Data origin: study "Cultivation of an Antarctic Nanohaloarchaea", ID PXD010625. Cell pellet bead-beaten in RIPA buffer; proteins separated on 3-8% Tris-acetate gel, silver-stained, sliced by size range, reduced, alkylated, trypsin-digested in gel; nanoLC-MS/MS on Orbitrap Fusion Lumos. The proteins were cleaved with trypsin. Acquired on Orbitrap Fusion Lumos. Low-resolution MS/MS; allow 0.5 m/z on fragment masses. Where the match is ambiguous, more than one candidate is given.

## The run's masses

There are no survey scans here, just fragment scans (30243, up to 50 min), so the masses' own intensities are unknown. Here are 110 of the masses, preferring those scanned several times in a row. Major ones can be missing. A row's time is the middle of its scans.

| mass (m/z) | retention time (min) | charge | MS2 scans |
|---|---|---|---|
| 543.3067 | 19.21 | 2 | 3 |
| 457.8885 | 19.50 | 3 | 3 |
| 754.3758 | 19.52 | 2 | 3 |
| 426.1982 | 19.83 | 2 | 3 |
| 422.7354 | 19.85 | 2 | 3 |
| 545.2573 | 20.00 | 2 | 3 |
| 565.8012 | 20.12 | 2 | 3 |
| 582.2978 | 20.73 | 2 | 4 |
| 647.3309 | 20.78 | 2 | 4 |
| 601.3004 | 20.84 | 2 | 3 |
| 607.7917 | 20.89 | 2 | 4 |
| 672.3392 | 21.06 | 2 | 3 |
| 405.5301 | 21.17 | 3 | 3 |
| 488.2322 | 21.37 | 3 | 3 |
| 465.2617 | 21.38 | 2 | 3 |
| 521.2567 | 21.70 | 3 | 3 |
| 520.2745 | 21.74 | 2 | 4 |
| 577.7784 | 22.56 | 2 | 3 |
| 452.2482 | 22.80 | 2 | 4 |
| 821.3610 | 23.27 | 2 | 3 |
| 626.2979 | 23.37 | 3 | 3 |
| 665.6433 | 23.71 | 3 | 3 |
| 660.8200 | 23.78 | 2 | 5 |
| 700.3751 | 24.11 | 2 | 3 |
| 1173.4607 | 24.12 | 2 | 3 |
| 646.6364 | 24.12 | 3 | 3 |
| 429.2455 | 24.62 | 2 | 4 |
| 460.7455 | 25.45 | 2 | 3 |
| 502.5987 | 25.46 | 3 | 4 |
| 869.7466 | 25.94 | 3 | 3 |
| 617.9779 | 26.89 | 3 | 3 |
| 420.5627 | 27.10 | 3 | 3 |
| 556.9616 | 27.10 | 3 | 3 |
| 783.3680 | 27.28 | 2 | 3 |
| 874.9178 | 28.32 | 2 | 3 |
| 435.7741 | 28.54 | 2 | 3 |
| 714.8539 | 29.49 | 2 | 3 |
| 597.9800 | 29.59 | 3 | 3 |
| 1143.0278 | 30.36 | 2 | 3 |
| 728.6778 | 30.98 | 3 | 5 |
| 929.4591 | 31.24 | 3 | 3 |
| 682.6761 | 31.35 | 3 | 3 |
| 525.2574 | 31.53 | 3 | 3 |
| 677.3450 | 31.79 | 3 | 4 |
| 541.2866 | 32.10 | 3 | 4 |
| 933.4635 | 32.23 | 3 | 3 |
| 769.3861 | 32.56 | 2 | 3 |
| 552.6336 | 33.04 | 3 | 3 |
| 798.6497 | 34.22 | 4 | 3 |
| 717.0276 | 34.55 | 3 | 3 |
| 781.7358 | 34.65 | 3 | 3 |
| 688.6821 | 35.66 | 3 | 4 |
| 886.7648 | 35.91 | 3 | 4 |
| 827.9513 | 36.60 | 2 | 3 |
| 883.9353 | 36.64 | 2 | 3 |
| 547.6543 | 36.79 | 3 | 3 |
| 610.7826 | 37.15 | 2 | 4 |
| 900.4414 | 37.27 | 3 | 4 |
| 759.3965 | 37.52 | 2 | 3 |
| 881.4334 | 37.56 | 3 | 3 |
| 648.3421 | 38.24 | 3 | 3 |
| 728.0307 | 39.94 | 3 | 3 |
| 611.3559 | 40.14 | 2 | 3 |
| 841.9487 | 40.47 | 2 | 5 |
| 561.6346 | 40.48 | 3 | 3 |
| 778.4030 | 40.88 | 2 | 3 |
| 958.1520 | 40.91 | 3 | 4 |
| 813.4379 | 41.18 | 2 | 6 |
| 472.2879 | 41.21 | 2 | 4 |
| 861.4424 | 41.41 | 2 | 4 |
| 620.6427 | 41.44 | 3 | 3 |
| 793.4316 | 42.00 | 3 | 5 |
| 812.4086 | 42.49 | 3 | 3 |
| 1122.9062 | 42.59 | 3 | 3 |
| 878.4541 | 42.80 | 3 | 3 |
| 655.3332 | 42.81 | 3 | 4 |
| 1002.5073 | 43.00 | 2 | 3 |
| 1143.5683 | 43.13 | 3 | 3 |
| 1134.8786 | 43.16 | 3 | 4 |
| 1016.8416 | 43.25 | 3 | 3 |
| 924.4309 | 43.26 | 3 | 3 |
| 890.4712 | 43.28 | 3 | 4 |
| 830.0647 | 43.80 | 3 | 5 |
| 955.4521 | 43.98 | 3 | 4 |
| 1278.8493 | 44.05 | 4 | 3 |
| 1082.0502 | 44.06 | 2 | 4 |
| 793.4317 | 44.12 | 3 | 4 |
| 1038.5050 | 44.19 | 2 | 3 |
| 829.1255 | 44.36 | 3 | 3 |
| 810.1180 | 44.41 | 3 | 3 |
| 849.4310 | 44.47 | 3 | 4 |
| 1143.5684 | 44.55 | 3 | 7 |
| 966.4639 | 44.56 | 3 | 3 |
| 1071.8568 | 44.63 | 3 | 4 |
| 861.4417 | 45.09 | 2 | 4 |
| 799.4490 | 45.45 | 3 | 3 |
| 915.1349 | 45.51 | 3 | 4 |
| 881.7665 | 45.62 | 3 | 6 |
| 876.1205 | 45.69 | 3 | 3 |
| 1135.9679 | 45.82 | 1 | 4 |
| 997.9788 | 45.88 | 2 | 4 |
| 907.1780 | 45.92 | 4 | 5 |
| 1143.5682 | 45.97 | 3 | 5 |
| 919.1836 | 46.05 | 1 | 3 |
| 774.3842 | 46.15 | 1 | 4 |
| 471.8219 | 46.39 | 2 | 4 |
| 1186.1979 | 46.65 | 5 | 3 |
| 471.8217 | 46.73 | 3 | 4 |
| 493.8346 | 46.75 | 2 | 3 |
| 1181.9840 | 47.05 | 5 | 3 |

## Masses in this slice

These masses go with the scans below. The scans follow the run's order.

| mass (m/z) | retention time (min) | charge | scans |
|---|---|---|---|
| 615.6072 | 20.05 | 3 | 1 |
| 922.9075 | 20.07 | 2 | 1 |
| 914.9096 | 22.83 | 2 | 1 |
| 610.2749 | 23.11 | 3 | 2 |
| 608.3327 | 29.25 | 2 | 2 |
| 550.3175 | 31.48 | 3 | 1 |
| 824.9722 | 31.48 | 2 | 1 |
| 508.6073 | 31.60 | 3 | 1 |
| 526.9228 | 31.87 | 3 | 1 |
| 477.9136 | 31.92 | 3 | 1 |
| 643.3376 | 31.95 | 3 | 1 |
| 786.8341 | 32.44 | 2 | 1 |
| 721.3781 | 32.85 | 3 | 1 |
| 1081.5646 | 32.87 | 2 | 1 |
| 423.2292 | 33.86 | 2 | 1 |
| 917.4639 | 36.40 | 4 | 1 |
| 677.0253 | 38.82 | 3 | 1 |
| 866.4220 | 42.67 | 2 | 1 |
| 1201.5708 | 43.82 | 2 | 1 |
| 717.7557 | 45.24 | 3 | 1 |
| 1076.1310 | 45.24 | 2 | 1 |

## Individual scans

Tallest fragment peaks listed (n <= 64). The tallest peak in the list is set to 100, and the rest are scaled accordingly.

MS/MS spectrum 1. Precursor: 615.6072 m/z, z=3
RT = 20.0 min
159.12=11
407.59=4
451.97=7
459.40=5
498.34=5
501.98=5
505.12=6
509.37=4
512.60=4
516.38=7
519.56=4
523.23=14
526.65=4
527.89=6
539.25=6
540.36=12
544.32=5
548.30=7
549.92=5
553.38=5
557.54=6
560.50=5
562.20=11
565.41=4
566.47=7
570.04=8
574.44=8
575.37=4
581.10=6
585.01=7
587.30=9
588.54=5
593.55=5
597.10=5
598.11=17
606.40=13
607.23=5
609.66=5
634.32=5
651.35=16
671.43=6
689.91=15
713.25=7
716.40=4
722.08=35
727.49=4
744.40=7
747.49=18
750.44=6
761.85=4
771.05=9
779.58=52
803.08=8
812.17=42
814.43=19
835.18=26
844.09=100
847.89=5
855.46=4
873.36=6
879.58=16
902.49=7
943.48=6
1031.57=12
Annotation:
523.23: y5
651.35: y6 +Q
814.43: y7 +Y
943.48: y8 +E
593.55: y10++ +NQ
671.43: y11++ +R
722.08: y12++ +T
779.58: y13++ +D
844.09: y14++ +E
879.58: y15++ +A
159.12: b2 +SA
902.49: b8
1031.57: b9 +E
516.38: b9++
598.11: b10++ +Y
771.05: b13++ +QAM[Oxidation]
634.32: y6-NH3
Assignment: SAEDTRNQEYQAM[Oxidation]SAK, 0.99

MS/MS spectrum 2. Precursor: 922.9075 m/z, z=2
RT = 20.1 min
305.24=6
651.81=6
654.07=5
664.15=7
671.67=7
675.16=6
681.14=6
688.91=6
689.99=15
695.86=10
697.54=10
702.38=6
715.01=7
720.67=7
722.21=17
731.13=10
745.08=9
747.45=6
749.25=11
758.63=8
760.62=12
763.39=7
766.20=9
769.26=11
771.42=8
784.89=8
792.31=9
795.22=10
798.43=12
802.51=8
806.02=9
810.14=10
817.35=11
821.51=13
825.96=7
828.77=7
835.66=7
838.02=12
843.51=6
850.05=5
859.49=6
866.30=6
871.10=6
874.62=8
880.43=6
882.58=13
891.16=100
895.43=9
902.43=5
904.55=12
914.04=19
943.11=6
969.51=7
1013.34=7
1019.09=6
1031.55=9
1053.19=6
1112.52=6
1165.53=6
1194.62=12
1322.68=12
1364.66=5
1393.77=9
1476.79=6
Same neutral mass as scan 1, at another charge and at about the same time. The peaks in common include that scan's b8, b9, y11++ and y12++.
Annotation:
305.24: y3 +SAK
671.67: y11++
722.21: y12++ +T
902.43: b8
1031.55: b9 +E
1194.62: b10 +Y
1322.68: b11 +Q
1393.77: b12 +A
697.54: b12++
914.04: precursor-H2O++
Assignment: SAEDTRNQEYQAM[Oxidation]SAK, 0.99

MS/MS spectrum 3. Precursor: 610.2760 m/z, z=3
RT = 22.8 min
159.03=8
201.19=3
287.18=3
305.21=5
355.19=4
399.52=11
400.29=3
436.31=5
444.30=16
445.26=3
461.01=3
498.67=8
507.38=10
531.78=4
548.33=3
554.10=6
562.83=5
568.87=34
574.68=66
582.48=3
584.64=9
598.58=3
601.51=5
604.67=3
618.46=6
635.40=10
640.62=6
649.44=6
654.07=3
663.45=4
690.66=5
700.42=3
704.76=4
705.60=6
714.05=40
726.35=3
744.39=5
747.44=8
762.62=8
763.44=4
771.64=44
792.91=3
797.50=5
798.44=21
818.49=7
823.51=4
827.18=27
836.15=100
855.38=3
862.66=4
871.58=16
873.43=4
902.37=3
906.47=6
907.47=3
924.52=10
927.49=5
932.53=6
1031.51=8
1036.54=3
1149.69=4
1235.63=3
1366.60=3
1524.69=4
Relative to scan 1, this peptide measures about 15.99 Da lighter. The peaks in common include that scan's b2, b8 and b9. Shifted by that mass, divided by the ion's charge: scan 1's y5 to 507.38, y6 to 635.40, y7 to 798.44, y8 to 927.49, y11++ to 663.45.
Annotation:
305.21: y3 +SAK
436.31: y4 +M
507.38: y5 +A
635.40: y6 +Q
798.44: y7 +Y
927.49: y8 +E
663.45: y11++ +RNQ
714.05: y12++ +T
771.64: y13++ +D
836.15: y14++ +E
871.58: y15++ +A
159.03: b2 +SA
902.37: b8
1031.51: b9 +E
1524.69: b13
201.19: y2-NH3
287.18: y3-H2O
827.18: y14-H2O++
797.50: b14-H2O++
Assignment: SAEDTRNQEYQAMSAK, 0.99

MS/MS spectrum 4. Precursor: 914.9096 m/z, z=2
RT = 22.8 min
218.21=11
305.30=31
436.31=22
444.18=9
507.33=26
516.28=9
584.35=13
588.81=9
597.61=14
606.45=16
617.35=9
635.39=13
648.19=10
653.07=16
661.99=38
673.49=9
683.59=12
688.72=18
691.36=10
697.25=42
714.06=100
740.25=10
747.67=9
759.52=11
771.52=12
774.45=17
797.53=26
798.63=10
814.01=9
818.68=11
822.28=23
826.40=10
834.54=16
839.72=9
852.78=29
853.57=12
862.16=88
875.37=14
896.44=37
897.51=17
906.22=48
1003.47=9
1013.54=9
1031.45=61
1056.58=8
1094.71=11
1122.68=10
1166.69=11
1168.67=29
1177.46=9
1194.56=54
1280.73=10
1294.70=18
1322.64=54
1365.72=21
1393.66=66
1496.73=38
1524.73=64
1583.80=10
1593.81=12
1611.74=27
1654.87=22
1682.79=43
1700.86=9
Same neutral mass as scan 3, at another charge and at about the same time. Recurring here: scan 3's b9, b13, y3, y4, y5, y6, y12++ and y13++.
Annotation:
218.21: y2 +AK
305.30: y3 +S
436.31: y4 +M
507.33: y5 +A
635.39: y6 +Q
714.06: y12++
771.52: y13++ +D
774.45: b7
1031.45: b9 +QE
516.28: b9++
1194.56: b10 +Y
1322.64: b11 +Q
661.99: b11++
1393.66: b12 +A
697.25: b12++
1524.73: b13 +M
1611.74: b14 +S
1682.79: b15 +A
617.35: y6-H2O
1013.54: b9-H2O
1177.46: b10-NH3
1593.81: b14-H2O
1003.47: a9
1365.72: a12
1496.73: a13
906.22: precursor-H2O++
Assignment: SAEDTRNQEYQAMSAK, 0.99

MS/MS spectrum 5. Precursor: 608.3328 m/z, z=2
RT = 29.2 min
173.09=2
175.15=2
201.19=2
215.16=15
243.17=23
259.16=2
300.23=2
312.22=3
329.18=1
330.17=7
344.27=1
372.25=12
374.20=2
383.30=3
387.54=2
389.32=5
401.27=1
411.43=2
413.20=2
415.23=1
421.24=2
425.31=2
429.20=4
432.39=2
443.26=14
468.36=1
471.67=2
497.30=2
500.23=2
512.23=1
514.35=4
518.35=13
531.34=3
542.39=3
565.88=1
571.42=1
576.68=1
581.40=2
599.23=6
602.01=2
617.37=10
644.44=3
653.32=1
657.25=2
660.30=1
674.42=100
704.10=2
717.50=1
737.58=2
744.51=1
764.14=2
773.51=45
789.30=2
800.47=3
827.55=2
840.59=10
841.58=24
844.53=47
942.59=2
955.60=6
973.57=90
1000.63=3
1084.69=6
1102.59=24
Annotation:
175.15: y1 +R
389.32: y3 +TL
518.35: y4 +E
617.37: y5 +V
674.42: y6 +G
773.51: y7 +V
844.53: y8 +A
973.57: y9 +E
1102.59: y10 +E
243.17: b2 +IE
372.25: b3 +E
443.26: b4 +A
542.39: b5 +V
500.23: y4-H2O
955.60: y9-H2O
1084.69: y10-H2O
215.16: a2
514.35: a5
Assignment: IEEAVGVETLR, 0.99

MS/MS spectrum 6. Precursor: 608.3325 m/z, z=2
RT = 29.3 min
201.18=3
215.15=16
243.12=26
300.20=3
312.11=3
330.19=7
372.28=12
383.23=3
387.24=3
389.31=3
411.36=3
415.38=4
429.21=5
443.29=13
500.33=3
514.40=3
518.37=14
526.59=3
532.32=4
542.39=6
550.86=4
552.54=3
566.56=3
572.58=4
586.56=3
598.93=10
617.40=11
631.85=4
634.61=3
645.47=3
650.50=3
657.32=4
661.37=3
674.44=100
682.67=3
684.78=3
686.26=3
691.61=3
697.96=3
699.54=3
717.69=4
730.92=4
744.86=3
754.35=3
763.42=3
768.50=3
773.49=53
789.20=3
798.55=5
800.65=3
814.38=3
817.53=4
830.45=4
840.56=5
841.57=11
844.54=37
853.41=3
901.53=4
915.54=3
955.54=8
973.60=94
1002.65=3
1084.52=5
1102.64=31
Same precursor as scan 5 and at about the same time. Shared peaks include that scan's y3, y4, y5, y6, y7, y8, y9 and y10.
Annotation:
389.31: y3 +TLR
518.37: y4 +E
617.40: y5 +V
674.44: y6 +G
773.49: y7 +V
387.24: y7++
844.54: y8 +A
973.60: y9 +E
1102.64: y10 +E
243.12: b2 +IE
443.29: b4 +EA
542.39: b5 +V
500.33: y4-H2O
955.54: y9-H2O
1084.52: y10-H2O
215.15: a2
372.28: b3 or y3-NH3
Assignment: IEEAVGVETLR, 0.99

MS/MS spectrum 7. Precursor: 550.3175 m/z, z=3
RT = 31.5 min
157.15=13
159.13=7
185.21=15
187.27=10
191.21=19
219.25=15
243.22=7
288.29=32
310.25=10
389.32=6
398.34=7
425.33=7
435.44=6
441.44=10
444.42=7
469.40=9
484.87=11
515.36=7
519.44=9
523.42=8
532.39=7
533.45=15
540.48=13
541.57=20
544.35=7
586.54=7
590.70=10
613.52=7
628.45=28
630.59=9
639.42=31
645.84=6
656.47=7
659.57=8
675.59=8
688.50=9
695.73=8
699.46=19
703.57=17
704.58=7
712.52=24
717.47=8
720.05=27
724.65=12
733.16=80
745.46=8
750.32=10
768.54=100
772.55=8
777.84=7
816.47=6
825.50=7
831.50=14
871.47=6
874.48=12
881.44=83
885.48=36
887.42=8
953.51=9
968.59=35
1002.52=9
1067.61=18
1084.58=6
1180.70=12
Annotation:
831.50: y7
968.59: y8 +H
484.87: y8++
1067.61: y9 +V
1180.70: y10 +L
590.70: y10++
733.16: y14++
768.54: y15++ +A
185.21: b2 +LA
469.40: b6
157.15: a2
544.35: precursor-H2O+++
Assignment: LAGGAVLVHETLNQVK, 0.99

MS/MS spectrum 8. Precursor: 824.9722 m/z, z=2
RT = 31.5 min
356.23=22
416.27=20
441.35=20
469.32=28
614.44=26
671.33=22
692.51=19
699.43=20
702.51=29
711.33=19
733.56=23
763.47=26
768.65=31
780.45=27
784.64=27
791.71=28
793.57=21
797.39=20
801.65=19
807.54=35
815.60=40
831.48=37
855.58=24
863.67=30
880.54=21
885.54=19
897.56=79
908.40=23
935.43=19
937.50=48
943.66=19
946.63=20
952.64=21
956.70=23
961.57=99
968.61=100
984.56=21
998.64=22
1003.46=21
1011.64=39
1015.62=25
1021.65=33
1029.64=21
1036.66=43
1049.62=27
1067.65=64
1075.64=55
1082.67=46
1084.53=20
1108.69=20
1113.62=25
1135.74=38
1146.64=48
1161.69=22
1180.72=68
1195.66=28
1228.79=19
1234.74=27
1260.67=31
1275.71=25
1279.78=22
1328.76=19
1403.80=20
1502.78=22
Same neutral mass as scan 7, at another charge and at about the same time. Shared peaks include that scan's b6, y7, y8, y9, y10 and y15++.
Annotation:
702.51: y6
831.48: y7 +E
968.61: y8 +H
1067.65: y9 +V
1180.72: y10 +L
1279.78: y11 +V
768.65: y15++
469.32: b6
1161.69: b12
1275.71: b13 +N
1403.80: b14 +Q
1502.78: b15 +V
356.23: y3-H2O
1049.62: y9-H2O
441.35: a6
Assignment: LAGGAVLVHETLNQVK, 0.99

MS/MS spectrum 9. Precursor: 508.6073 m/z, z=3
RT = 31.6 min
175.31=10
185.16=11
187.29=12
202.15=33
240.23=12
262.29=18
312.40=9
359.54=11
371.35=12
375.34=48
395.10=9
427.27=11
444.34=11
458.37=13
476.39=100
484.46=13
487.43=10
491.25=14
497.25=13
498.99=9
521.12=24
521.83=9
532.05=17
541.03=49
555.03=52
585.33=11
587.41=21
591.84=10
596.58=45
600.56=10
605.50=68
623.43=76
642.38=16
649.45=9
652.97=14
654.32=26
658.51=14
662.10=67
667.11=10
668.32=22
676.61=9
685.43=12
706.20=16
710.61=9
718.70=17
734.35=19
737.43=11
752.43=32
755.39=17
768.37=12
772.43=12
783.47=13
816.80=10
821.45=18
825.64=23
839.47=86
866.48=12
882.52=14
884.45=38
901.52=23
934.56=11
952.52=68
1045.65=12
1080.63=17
Annotation:
175.31: y1 +R
262.29: y2 +S
375.34: y3 +L
476.39: y4 +T
623.43: y5 +F
312.40: y5++
752.43: y6 +E
839.47: y7 +S
952.52: y8 +L
1080.63: y9 +K
541.03: y9++
605.50: y10++ +E
662.10: y11++ +I
202.15: b2 +SN
444.34: b4 +IE
685.43: b6 +KL
772.43: b7 +S
901.52: b8 +E
458.37: y4-H2O
934.56: y8-H2O
185.16: b2-NH3
427.27: b4-NH3
Assignment: SNIEKLSEFTLSR, 0.99

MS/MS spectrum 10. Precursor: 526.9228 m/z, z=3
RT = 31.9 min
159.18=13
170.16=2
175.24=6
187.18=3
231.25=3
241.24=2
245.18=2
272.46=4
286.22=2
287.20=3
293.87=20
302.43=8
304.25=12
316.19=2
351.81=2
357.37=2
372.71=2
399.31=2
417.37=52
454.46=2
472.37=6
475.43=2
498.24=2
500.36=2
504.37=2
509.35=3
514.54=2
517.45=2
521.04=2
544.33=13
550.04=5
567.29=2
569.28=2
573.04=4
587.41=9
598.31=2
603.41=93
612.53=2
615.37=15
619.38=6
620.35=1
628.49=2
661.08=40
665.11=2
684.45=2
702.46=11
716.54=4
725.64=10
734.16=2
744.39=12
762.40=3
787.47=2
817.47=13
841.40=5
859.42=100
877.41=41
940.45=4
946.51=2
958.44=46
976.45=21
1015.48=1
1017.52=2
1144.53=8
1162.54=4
Annotation:
175.24: y1 +R
304.25: y2 +E
417.37: y3 +I
603.41: y4 +W
302.43: y4++
702.46: y5 +V
351.81: y5++
817.47: y6 +D
946.51: y7 +E
1017.52: y8 +A
509.35: y8++
587.41: y9++ +R
661.08: y10++ +F
725.64: y11++ +E
762.40: b6
877.41: b7 +D
976.45: b8 +V
1162.54: b9 +W
286.22: y2-H2O
287.20: y2-NH3
399.31: y3-H2O
684.45: y5-H2O
716.54: y11-H2O++
241.24: b2-H2O
544.33: b4-H2O
615.37: b5-H2O
744.39: b6-H2O
859.42: b7-H2O
1144.53: b9-H2O
231.25: a2
159.18: immonium W
Assignment: EEFRAEDVWIER, 0.99

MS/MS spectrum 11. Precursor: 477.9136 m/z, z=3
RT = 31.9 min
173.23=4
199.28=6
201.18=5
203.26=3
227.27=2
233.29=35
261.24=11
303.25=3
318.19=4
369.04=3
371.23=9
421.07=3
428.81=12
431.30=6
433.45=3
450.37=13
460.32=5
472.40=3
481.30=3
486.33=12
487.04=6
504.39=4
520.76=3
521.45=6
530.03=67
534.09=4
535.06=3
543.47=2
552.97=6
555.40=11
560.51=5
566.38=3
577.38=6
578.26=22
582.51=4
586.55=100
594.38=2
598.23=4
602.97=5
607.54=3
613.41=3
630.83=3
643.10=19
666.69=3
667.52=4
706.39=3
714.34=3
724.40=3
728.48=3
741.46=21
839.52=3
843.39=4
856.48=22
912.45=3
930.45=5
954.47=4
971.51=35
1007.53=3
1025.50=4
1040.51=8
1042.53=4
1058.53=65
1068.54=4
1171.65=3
Annotation:
303.25: y2 +RK
450.37: y3 +F
578.26: y4 +Q
741.46: y5 +Y
371.23: y5++
856.48: y6 +D
428.81: y6++
971.51: y7 +D
486.33: y7++
1058.53: y8 +S
530.03: y8++
1171.65: y9 +L
586.55: y9++
643.10: y10++ +L
261.24: b2 +FL
724.40: y5-NH3
1040.51: y8-H2O
233.29: a2
Assignment: FLLSDDYQFRK, 0.99

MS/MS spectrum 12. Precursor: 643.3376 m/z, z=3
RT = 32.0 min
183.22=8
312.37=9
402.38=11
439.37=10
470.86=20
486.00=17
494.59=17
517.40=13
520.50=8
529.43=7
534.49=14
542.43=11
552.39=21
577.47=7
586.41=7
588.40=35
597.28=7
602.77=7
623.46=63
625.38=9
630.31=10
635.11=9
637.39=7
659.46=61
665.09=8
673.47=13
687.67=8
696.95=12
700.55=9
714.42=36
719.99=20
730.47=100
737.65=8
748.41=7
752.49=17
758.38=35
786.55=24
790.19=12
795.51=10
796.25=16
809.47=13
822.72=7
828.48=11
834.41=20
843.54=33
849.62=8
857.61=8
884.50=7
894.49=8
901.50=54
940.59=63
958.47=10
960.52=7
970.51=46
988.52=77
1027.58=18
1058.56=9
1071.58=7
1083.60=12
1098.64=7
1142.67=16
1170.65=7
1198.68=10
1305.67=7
Annotation:
402.38: y3 +NLR
517.40: y4 +D
588.40: y5 +A
659.46: y6 +A
730.47: y7 +A
843.54: y8 +I
940.59: y9 +P
470.86: y9++
1027.58: y10 +S
1142.67: y11 +D
1305.67: y12 +Y
439.37: b4
552.39: b5 +L
623.46: b6 +A
312.37: b6++
786.55: b7 +Y
901.50: b8 +D
988.52: b9 +S
1198.68: b11 +PI
884.50: b8-NH3
970.51: b9-H2O
486.00: b9-H2O++
534.49: b10-H2O++ or b5-H2O
637.39: precursor-H2O+++
Assignment: RAPNLAYDSPIAAADNLR, 0.99

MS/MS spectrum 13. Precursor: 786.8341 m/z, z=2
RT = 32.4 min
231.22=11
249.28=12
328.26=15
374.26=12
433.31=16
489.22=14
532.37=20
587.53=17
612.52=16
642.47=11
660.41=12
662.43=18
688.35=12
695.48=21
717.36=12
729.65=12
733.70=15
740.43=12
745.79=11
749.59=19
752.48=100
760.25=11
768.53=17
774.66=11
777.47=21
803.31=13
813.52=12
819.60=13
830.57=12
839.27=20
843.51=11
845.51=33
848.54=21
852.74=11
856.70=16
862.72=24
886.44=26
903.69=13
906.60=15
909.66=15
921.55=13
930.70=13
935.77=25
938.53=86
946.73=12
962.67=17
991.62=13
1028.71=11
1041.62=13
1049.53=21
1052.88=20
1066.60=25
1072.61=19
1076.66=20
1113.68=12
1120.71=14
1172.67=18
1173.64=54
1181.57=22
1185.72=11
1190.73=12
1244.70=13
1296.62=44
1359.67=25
Annotation:
433.31: y3 +EER
532.37: y4 +V
695.48: y5 +Y
752.48: y6 +G
938.53: y7 +W
1066.60: y8 +Q
1181.57: y9 +D
1296.62: y10 +D
1041.62: b8
1049.53: y8-NH3
374.26: b3-H2O
489.22: b4-H2O
803.31: b6-H2O
249.28: a2
Assignment: EFDDQWGYVEER, 0.99

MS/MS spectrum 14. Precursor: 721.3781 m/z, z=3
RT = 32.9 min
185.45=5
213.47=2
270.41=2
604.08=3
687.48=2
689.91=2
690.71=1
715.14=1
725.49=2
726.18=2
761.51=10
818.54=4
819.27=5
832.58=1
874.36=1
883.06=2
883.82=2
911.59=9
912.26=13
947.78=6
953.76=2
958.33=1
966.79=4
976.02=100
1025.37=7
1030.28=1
Annotation:
604.08: y10++
689.91: y12++ +GD
818.54: y15++ +DAA
883.06: y16++ +E
911.59: y17++ +G
1025.37: y20++ +VGA
966.79: y19-H2O++
185.45: a2
Assignment: LVGAGEDAAGDRAFTLTLQTR, 0.99

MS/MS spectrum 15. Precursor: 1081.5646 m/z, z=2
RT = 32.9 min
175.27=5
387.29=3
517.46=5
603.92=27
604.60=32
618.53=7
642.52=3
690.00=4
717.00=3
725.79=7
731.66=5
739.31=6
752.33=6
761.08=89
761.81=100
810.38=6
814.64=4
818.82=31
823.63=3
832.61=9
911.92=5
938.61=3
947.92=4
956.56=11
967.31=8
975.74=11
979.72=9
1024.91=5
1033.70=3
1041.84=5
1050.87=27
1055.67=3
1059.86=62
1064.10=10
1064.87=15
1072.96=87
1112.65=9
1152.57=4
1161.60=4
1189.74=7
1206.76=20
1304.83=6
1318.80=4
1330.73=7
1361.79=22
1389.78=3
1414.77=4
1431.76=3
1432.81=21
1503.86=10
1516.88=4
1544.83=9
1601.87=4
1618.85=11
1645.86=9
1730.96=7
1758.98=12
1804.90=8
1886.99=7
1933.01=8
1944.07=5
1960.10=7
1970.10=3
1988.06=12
The same neutral mass as scan 14, in a different charge state and at about the same time. The peaks in common include that scan's y10++, y12++ and y15++.
Annotation:
175.27: y1 +R
517.46: y4 +LQT
618.53: y5 +T
731.66: y6 +L
832.61: y7 +T
979.72: y8 +F
1050.87: y9 +A
1206.76: y10 +R
603.92: y10++
690.00: y12++ +GD
761.08: y14++ +AA
818.82: y15++ +D
975.74: y19++
642.52: b7
956.56: b11
1112.65: b12 +R
1330.73: b14 +AF
1431.76: b15 +T
1544.83: b16 +L
1645.86: b17 +T
1758.98: b18 +L
1886.99: b19 +Q
1988.06: b20 +T
387.29: y3-NH3
1033.70: y9-NH3
1189.74: y10-NH3
1304.83: y11-NH3
1361.79: y12-NH3
1432.81: y13-NH3
1503.86: y14-NH3
1618.85: y15-NH3
1804.90: y17-NH3
1933.01: y19-NH3
938.61: b11-H2O
1414.77: b15-NH3
1970.10: b20-H2O
1516.88: a16
1730.96: a18
1960.10: a20
1072.96: precursor-H2O++
Assignment: LVGAGEDAAGDRAFTLTLQTR, 0.99

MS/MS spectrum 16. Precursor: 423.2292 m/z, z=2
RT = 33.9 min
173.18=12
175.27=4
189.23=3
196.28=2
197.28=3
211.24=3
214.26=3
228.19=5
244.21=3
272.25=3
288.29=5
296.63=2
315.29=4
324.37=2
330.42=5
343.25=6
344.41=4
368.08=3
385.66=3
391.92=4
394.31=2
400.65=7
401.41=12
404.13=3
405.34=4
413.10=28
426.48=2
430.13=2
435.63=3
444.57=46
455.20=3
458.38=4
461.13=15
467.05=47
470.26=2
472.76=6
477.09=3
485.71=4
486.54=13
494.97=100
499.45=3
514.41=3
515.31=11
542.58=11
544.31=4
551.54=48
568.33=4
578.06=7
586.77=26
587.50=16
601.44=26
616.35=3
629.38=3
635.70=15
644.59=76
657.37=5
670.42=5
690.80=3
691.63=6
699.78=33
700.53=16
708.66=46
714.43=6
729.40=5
Annotation: none
Assignment: none found

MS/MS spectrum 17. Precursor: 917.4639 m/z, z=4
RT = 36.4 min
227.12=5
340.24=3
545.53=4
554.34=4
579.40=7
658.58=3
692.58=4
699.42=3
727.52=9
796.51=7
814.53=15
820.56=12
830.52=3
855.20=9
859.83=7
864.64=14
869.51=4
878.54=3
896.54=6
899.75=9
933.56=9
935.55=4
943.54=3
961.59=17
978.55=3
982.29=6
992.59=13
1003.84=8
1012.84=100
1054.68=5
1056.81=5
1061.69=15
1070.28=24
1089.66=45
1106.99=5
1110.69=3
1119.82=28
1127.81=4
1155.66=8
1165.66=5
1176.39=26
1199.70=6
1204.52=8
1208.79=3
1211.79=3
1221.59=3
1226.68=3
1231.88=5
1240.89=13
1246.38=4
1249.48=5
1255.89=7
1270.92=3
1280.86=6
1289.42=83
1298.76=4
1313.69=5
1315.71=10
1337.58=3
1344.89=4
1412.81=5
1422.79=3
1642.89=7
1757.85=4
Annotation:
579.40: y4
692.58: y5 +L
820.56: y6 +Q
935.55: y7 +D
992.59: y8 +G
1155.66: y9 +Y
1226.68: y10 +A
1313.69: y11 +S
1412.81: y12 +V
899.75: y15++ +NRD
1012.84: y17++ +PE
1119.82: y19++ +VD
1176.39: y20++ +I
1240.89: y21++ +E
1289.42: y22++ +P
727.52: b7
814.53: b8 +S
961.59: b9 +F
1089.66: b10 +Q
545.53: b10++
1315.71: b12 +PE
658.58: b12++
1642.89: b15 +IVD
1127.81: b20++
1003.84: y17-H2O++
1110.69: y19-H2O++
796.51: b8-H2O
943.54: b9-H2O
1298.76: b12-NH3
1211.79: b22-H2O++
933.56: a9
1070.28: y18++ or b19++
Assignment: TADRLGLSFQPEIVDPENRDVSAYGDQLYQLR picked at isotope +1, 0.98

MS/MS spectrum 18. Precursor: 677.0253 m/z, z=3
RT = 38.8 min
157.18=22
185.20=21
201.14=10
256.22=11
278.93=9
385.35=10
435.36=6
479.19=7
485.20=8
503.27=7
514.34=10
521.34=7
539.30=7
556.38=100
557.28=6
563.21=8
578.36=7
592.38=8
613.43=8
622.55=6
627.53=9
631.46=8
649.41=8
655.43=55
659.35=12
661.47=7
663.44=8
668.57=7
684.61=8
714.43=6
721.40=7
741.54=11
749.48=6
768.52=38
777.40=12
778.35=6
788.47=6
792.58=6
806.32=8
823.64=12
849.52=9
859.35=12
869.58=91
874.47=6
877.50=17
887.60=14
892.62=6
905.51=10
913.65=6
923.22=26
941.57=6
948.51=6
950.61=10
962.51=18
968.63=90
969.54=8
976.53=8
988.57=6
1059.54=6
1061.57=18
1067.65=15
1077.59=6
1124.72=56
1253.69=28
Annotation:
556.38: y4
278.93: y4++
655.43: y5 +V
768.52: y6 +I
869.58: y7 +T
435.36: y7++
968.63: y8 +V
1067.65: y9 +V
1124.72: y10 +G
563.21: y10++
1253.69: y11 +E
627.53: y11++
741.54: y13++ +DL
887.60: y15++ +EY
592.38: y15+++
923.22: y16++ +A
185.20: b2 +AL
256.22: b3 +A
385.35: b4 +E
663.44: b6 +YD
905.51: b8 +LE
962.51: b9 +G
1061.57: b10 +V
631.46: b12++ +VT
859.35: b16++
539.30: y4-NH3
950.61: y8-H2O
622.55: b12-H2O++
877.50: a8
157.18: a2 or y1-H2O
557.28: y4 isotope
969.54: y8 isotope
Assignment: ALAEYDLEGVVTIVPFHR, 0.90

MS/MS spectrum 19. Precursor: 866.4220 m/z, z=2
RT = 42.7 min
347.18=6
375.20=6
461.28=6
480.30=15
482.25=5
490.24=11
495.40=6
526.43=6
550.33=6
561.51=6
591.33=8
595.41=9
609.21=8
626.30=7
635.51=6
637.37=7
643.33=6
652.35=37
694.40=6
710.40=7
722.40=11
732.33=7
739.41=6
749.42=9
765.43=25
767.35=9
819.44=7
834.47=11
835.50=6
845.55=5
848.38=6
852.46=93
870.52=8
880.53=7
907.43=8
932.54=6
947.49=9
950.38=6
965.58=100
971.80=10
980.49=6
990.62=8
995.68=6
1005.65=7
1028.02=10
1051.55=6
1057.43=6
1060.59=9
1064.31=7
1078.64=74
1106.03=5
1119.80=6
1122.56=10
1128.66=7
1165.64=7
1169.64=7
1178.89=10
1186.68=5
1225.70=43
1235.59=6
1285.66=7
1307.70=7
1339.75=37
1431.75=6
Annotation:
480.30: y4
595.41: y5 +D
652.35: y6 +G
765.43: y7 +L
852.46: y8 +S
965.58: y9 +L
1078.64: y10 +L
1225.70: y11 +F
1339.75: y12 +N
767.35: b7
880.53: b8 +L
834.47: y8-H2O
947.49: y9-H2O
1060.59: y10-H2O
375.20: b4-H2O
490.24: b5-NH3
637.37: b6-NH3
749.42: b7-H2O
950.38: b9-NH3
1235.59: b12-NH3
626.30: a6
739.41: a7
Assignment: GDGYNFLLSLGDSFAR, 0.99

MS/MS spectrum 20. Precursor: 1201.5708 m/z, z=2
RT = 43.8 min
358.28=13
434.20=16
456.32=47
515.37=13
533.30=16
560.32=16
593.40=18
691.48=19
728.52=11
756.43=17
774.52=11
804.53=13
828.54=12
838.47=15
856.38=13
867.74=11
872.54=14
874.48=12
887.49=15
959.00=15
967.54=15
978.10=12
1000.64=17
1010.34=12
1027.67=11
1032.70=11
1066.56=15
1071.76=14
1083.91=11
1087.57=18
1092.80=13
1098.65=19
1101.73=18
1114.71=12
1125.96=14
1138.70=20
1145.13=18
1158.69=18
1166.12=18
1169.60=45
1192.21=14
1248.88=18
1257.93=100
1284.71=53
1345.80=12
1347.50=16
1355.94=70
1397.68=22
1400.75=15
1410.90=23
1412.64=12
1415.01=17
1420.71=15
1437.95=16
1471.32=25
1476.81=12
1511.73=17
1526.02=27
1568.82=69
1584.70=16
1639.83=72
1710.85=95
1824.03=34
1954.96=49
Annotation: none
Assignment: no peptide assigned

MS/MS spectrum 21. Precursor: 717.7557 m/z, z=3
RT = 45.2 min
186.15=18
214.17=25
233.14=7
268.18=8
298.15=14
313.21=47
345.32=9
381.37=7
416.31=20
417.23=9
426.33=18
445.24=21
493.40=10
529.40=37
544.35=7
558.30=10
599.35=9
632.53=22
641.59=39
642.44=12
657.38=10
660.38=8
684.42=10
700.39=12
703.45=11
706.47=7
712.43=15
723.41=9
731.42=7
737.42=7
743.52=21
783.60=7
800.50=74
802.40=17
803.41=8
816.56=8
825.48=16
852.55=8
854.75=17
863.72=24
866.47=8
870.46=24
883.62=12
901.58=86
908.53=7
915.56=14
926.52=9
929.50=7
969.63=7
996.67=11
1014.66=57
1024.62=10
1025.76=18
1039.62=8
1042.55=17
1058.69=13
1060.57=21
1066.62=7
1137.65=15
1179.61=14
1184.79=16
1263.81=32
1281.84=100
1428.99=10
Annotation:
345.32: y3 +LGR
416.31: y4 +A
529.40: y5 +L
642.44: y6 +I
743.52: y7 +T
800.50: y8 +G
901.58: y9 +T
1014.66: y10 +L
1184.79: y12 +GI
1281.84: y13 +P
641.59: y13++
1428.99: y14 +F
863.72: y17++ +PEA
969.63: y19++ +VL
214.17: b2 +NV
313.21: b3 +V
426.33: b4 +L
723.41: b7 +PEA
870.46: b8 +F
1024.62: b10 +PG
1137.65: b11 +I
783.60: y8-NH3
883.62: y9-H2O
632.53: y13-H2O++
854.75: y17-H2O++
852.55: b8-H2O
186.15: a2
Assignment: NVVLPEAFPGILTGTILALGR, 0.99

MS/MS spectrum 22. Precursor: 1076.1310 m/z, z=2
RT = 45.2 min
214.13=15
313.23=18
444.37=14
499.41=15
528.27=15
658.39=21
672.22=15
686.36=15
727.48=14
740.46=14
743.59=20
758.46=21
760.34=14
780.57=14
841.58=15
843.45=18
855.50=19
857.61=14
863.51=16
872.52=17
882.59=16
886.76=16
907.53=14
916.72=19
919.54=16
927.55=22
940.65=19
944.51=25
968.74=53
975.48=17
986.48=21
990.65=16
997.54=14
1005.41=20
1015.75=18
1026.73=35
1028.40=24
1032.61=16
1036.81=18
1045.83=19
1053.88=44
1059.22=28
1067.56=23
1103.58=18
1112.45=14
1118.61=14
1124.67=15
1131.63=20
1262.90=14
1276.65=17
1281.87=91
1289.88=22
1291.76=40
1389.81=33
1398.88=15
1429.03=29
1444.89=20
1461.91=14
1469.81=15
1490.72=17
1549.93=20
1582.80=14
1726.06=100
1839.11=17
The same neutral mass as scan 21, in a different charge state and at about the same time. Shared peaks include that scan's b2, b3, y7, y13, y14 and y17++.
Annotation:
743.59: y7
1281.87: y13
1429.03: y14 +F
1726.06: y17 +PEA
863.51: y17++
1839.11: y18 +L
214.13: b2 +NV
313.23: b3 +V
Assignment: NVVLPEAFPGILTGTILALGR, 0.85

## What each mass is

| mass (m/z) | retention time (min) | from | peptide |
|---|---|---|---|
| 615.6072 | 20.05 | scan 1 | SAEDTRNQEYQAM[Oxidation]SAK |
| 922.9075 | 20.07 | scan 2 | SAEDTRNQEYQAM[Oxidation]SAK |
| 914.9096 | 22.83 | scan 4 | SAEDTRNQEYQAMSAK |
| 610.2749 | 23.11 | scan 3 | SAEDTRNQEYQAMSAK |
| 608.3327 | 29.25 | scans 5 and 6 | IEEAVGVETLR |
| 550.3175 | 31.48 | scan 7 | LAGGAVLVHETLNQVK |
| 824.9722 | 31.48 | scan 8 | LAGGAVLVHETLNQVK |
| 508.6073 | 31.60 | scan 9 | SNIEKLSEFTLSR |
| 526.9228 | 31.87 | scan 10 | EEFRAEDVWIER |
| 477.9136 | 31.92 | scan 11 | FLLSDDYQFRK |
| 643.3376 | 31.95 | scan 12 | RAPNLAYDSPIAAADNLR |
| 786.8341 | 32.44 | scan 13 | EFDDQWGYVEER |
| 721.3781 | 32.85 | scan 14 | LVGAGEDAAGDRAFTLTLQTR |
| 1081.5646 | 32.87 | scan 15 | LVGAGEDAAGDRAFTLTLQTR |
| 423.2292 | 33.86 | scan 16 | not assigned |
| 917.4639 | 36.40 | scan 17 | TADRLGLSFQPEIVDPENRDVSAYGDQLYQLR picked at isotope +1 |
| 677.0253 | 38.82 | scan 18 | ALAEYDLEGVVTIVPFHR |
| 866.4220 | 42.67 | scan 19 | GDGYNFLLSLGDSFAR |
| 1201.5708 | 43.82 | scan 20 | not assigned |
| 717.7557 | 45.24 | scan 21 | NVVLPEAFPGILTGTILALGR |
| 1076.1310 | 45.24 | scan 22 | NVVLPEAFPGILTGTILALGR |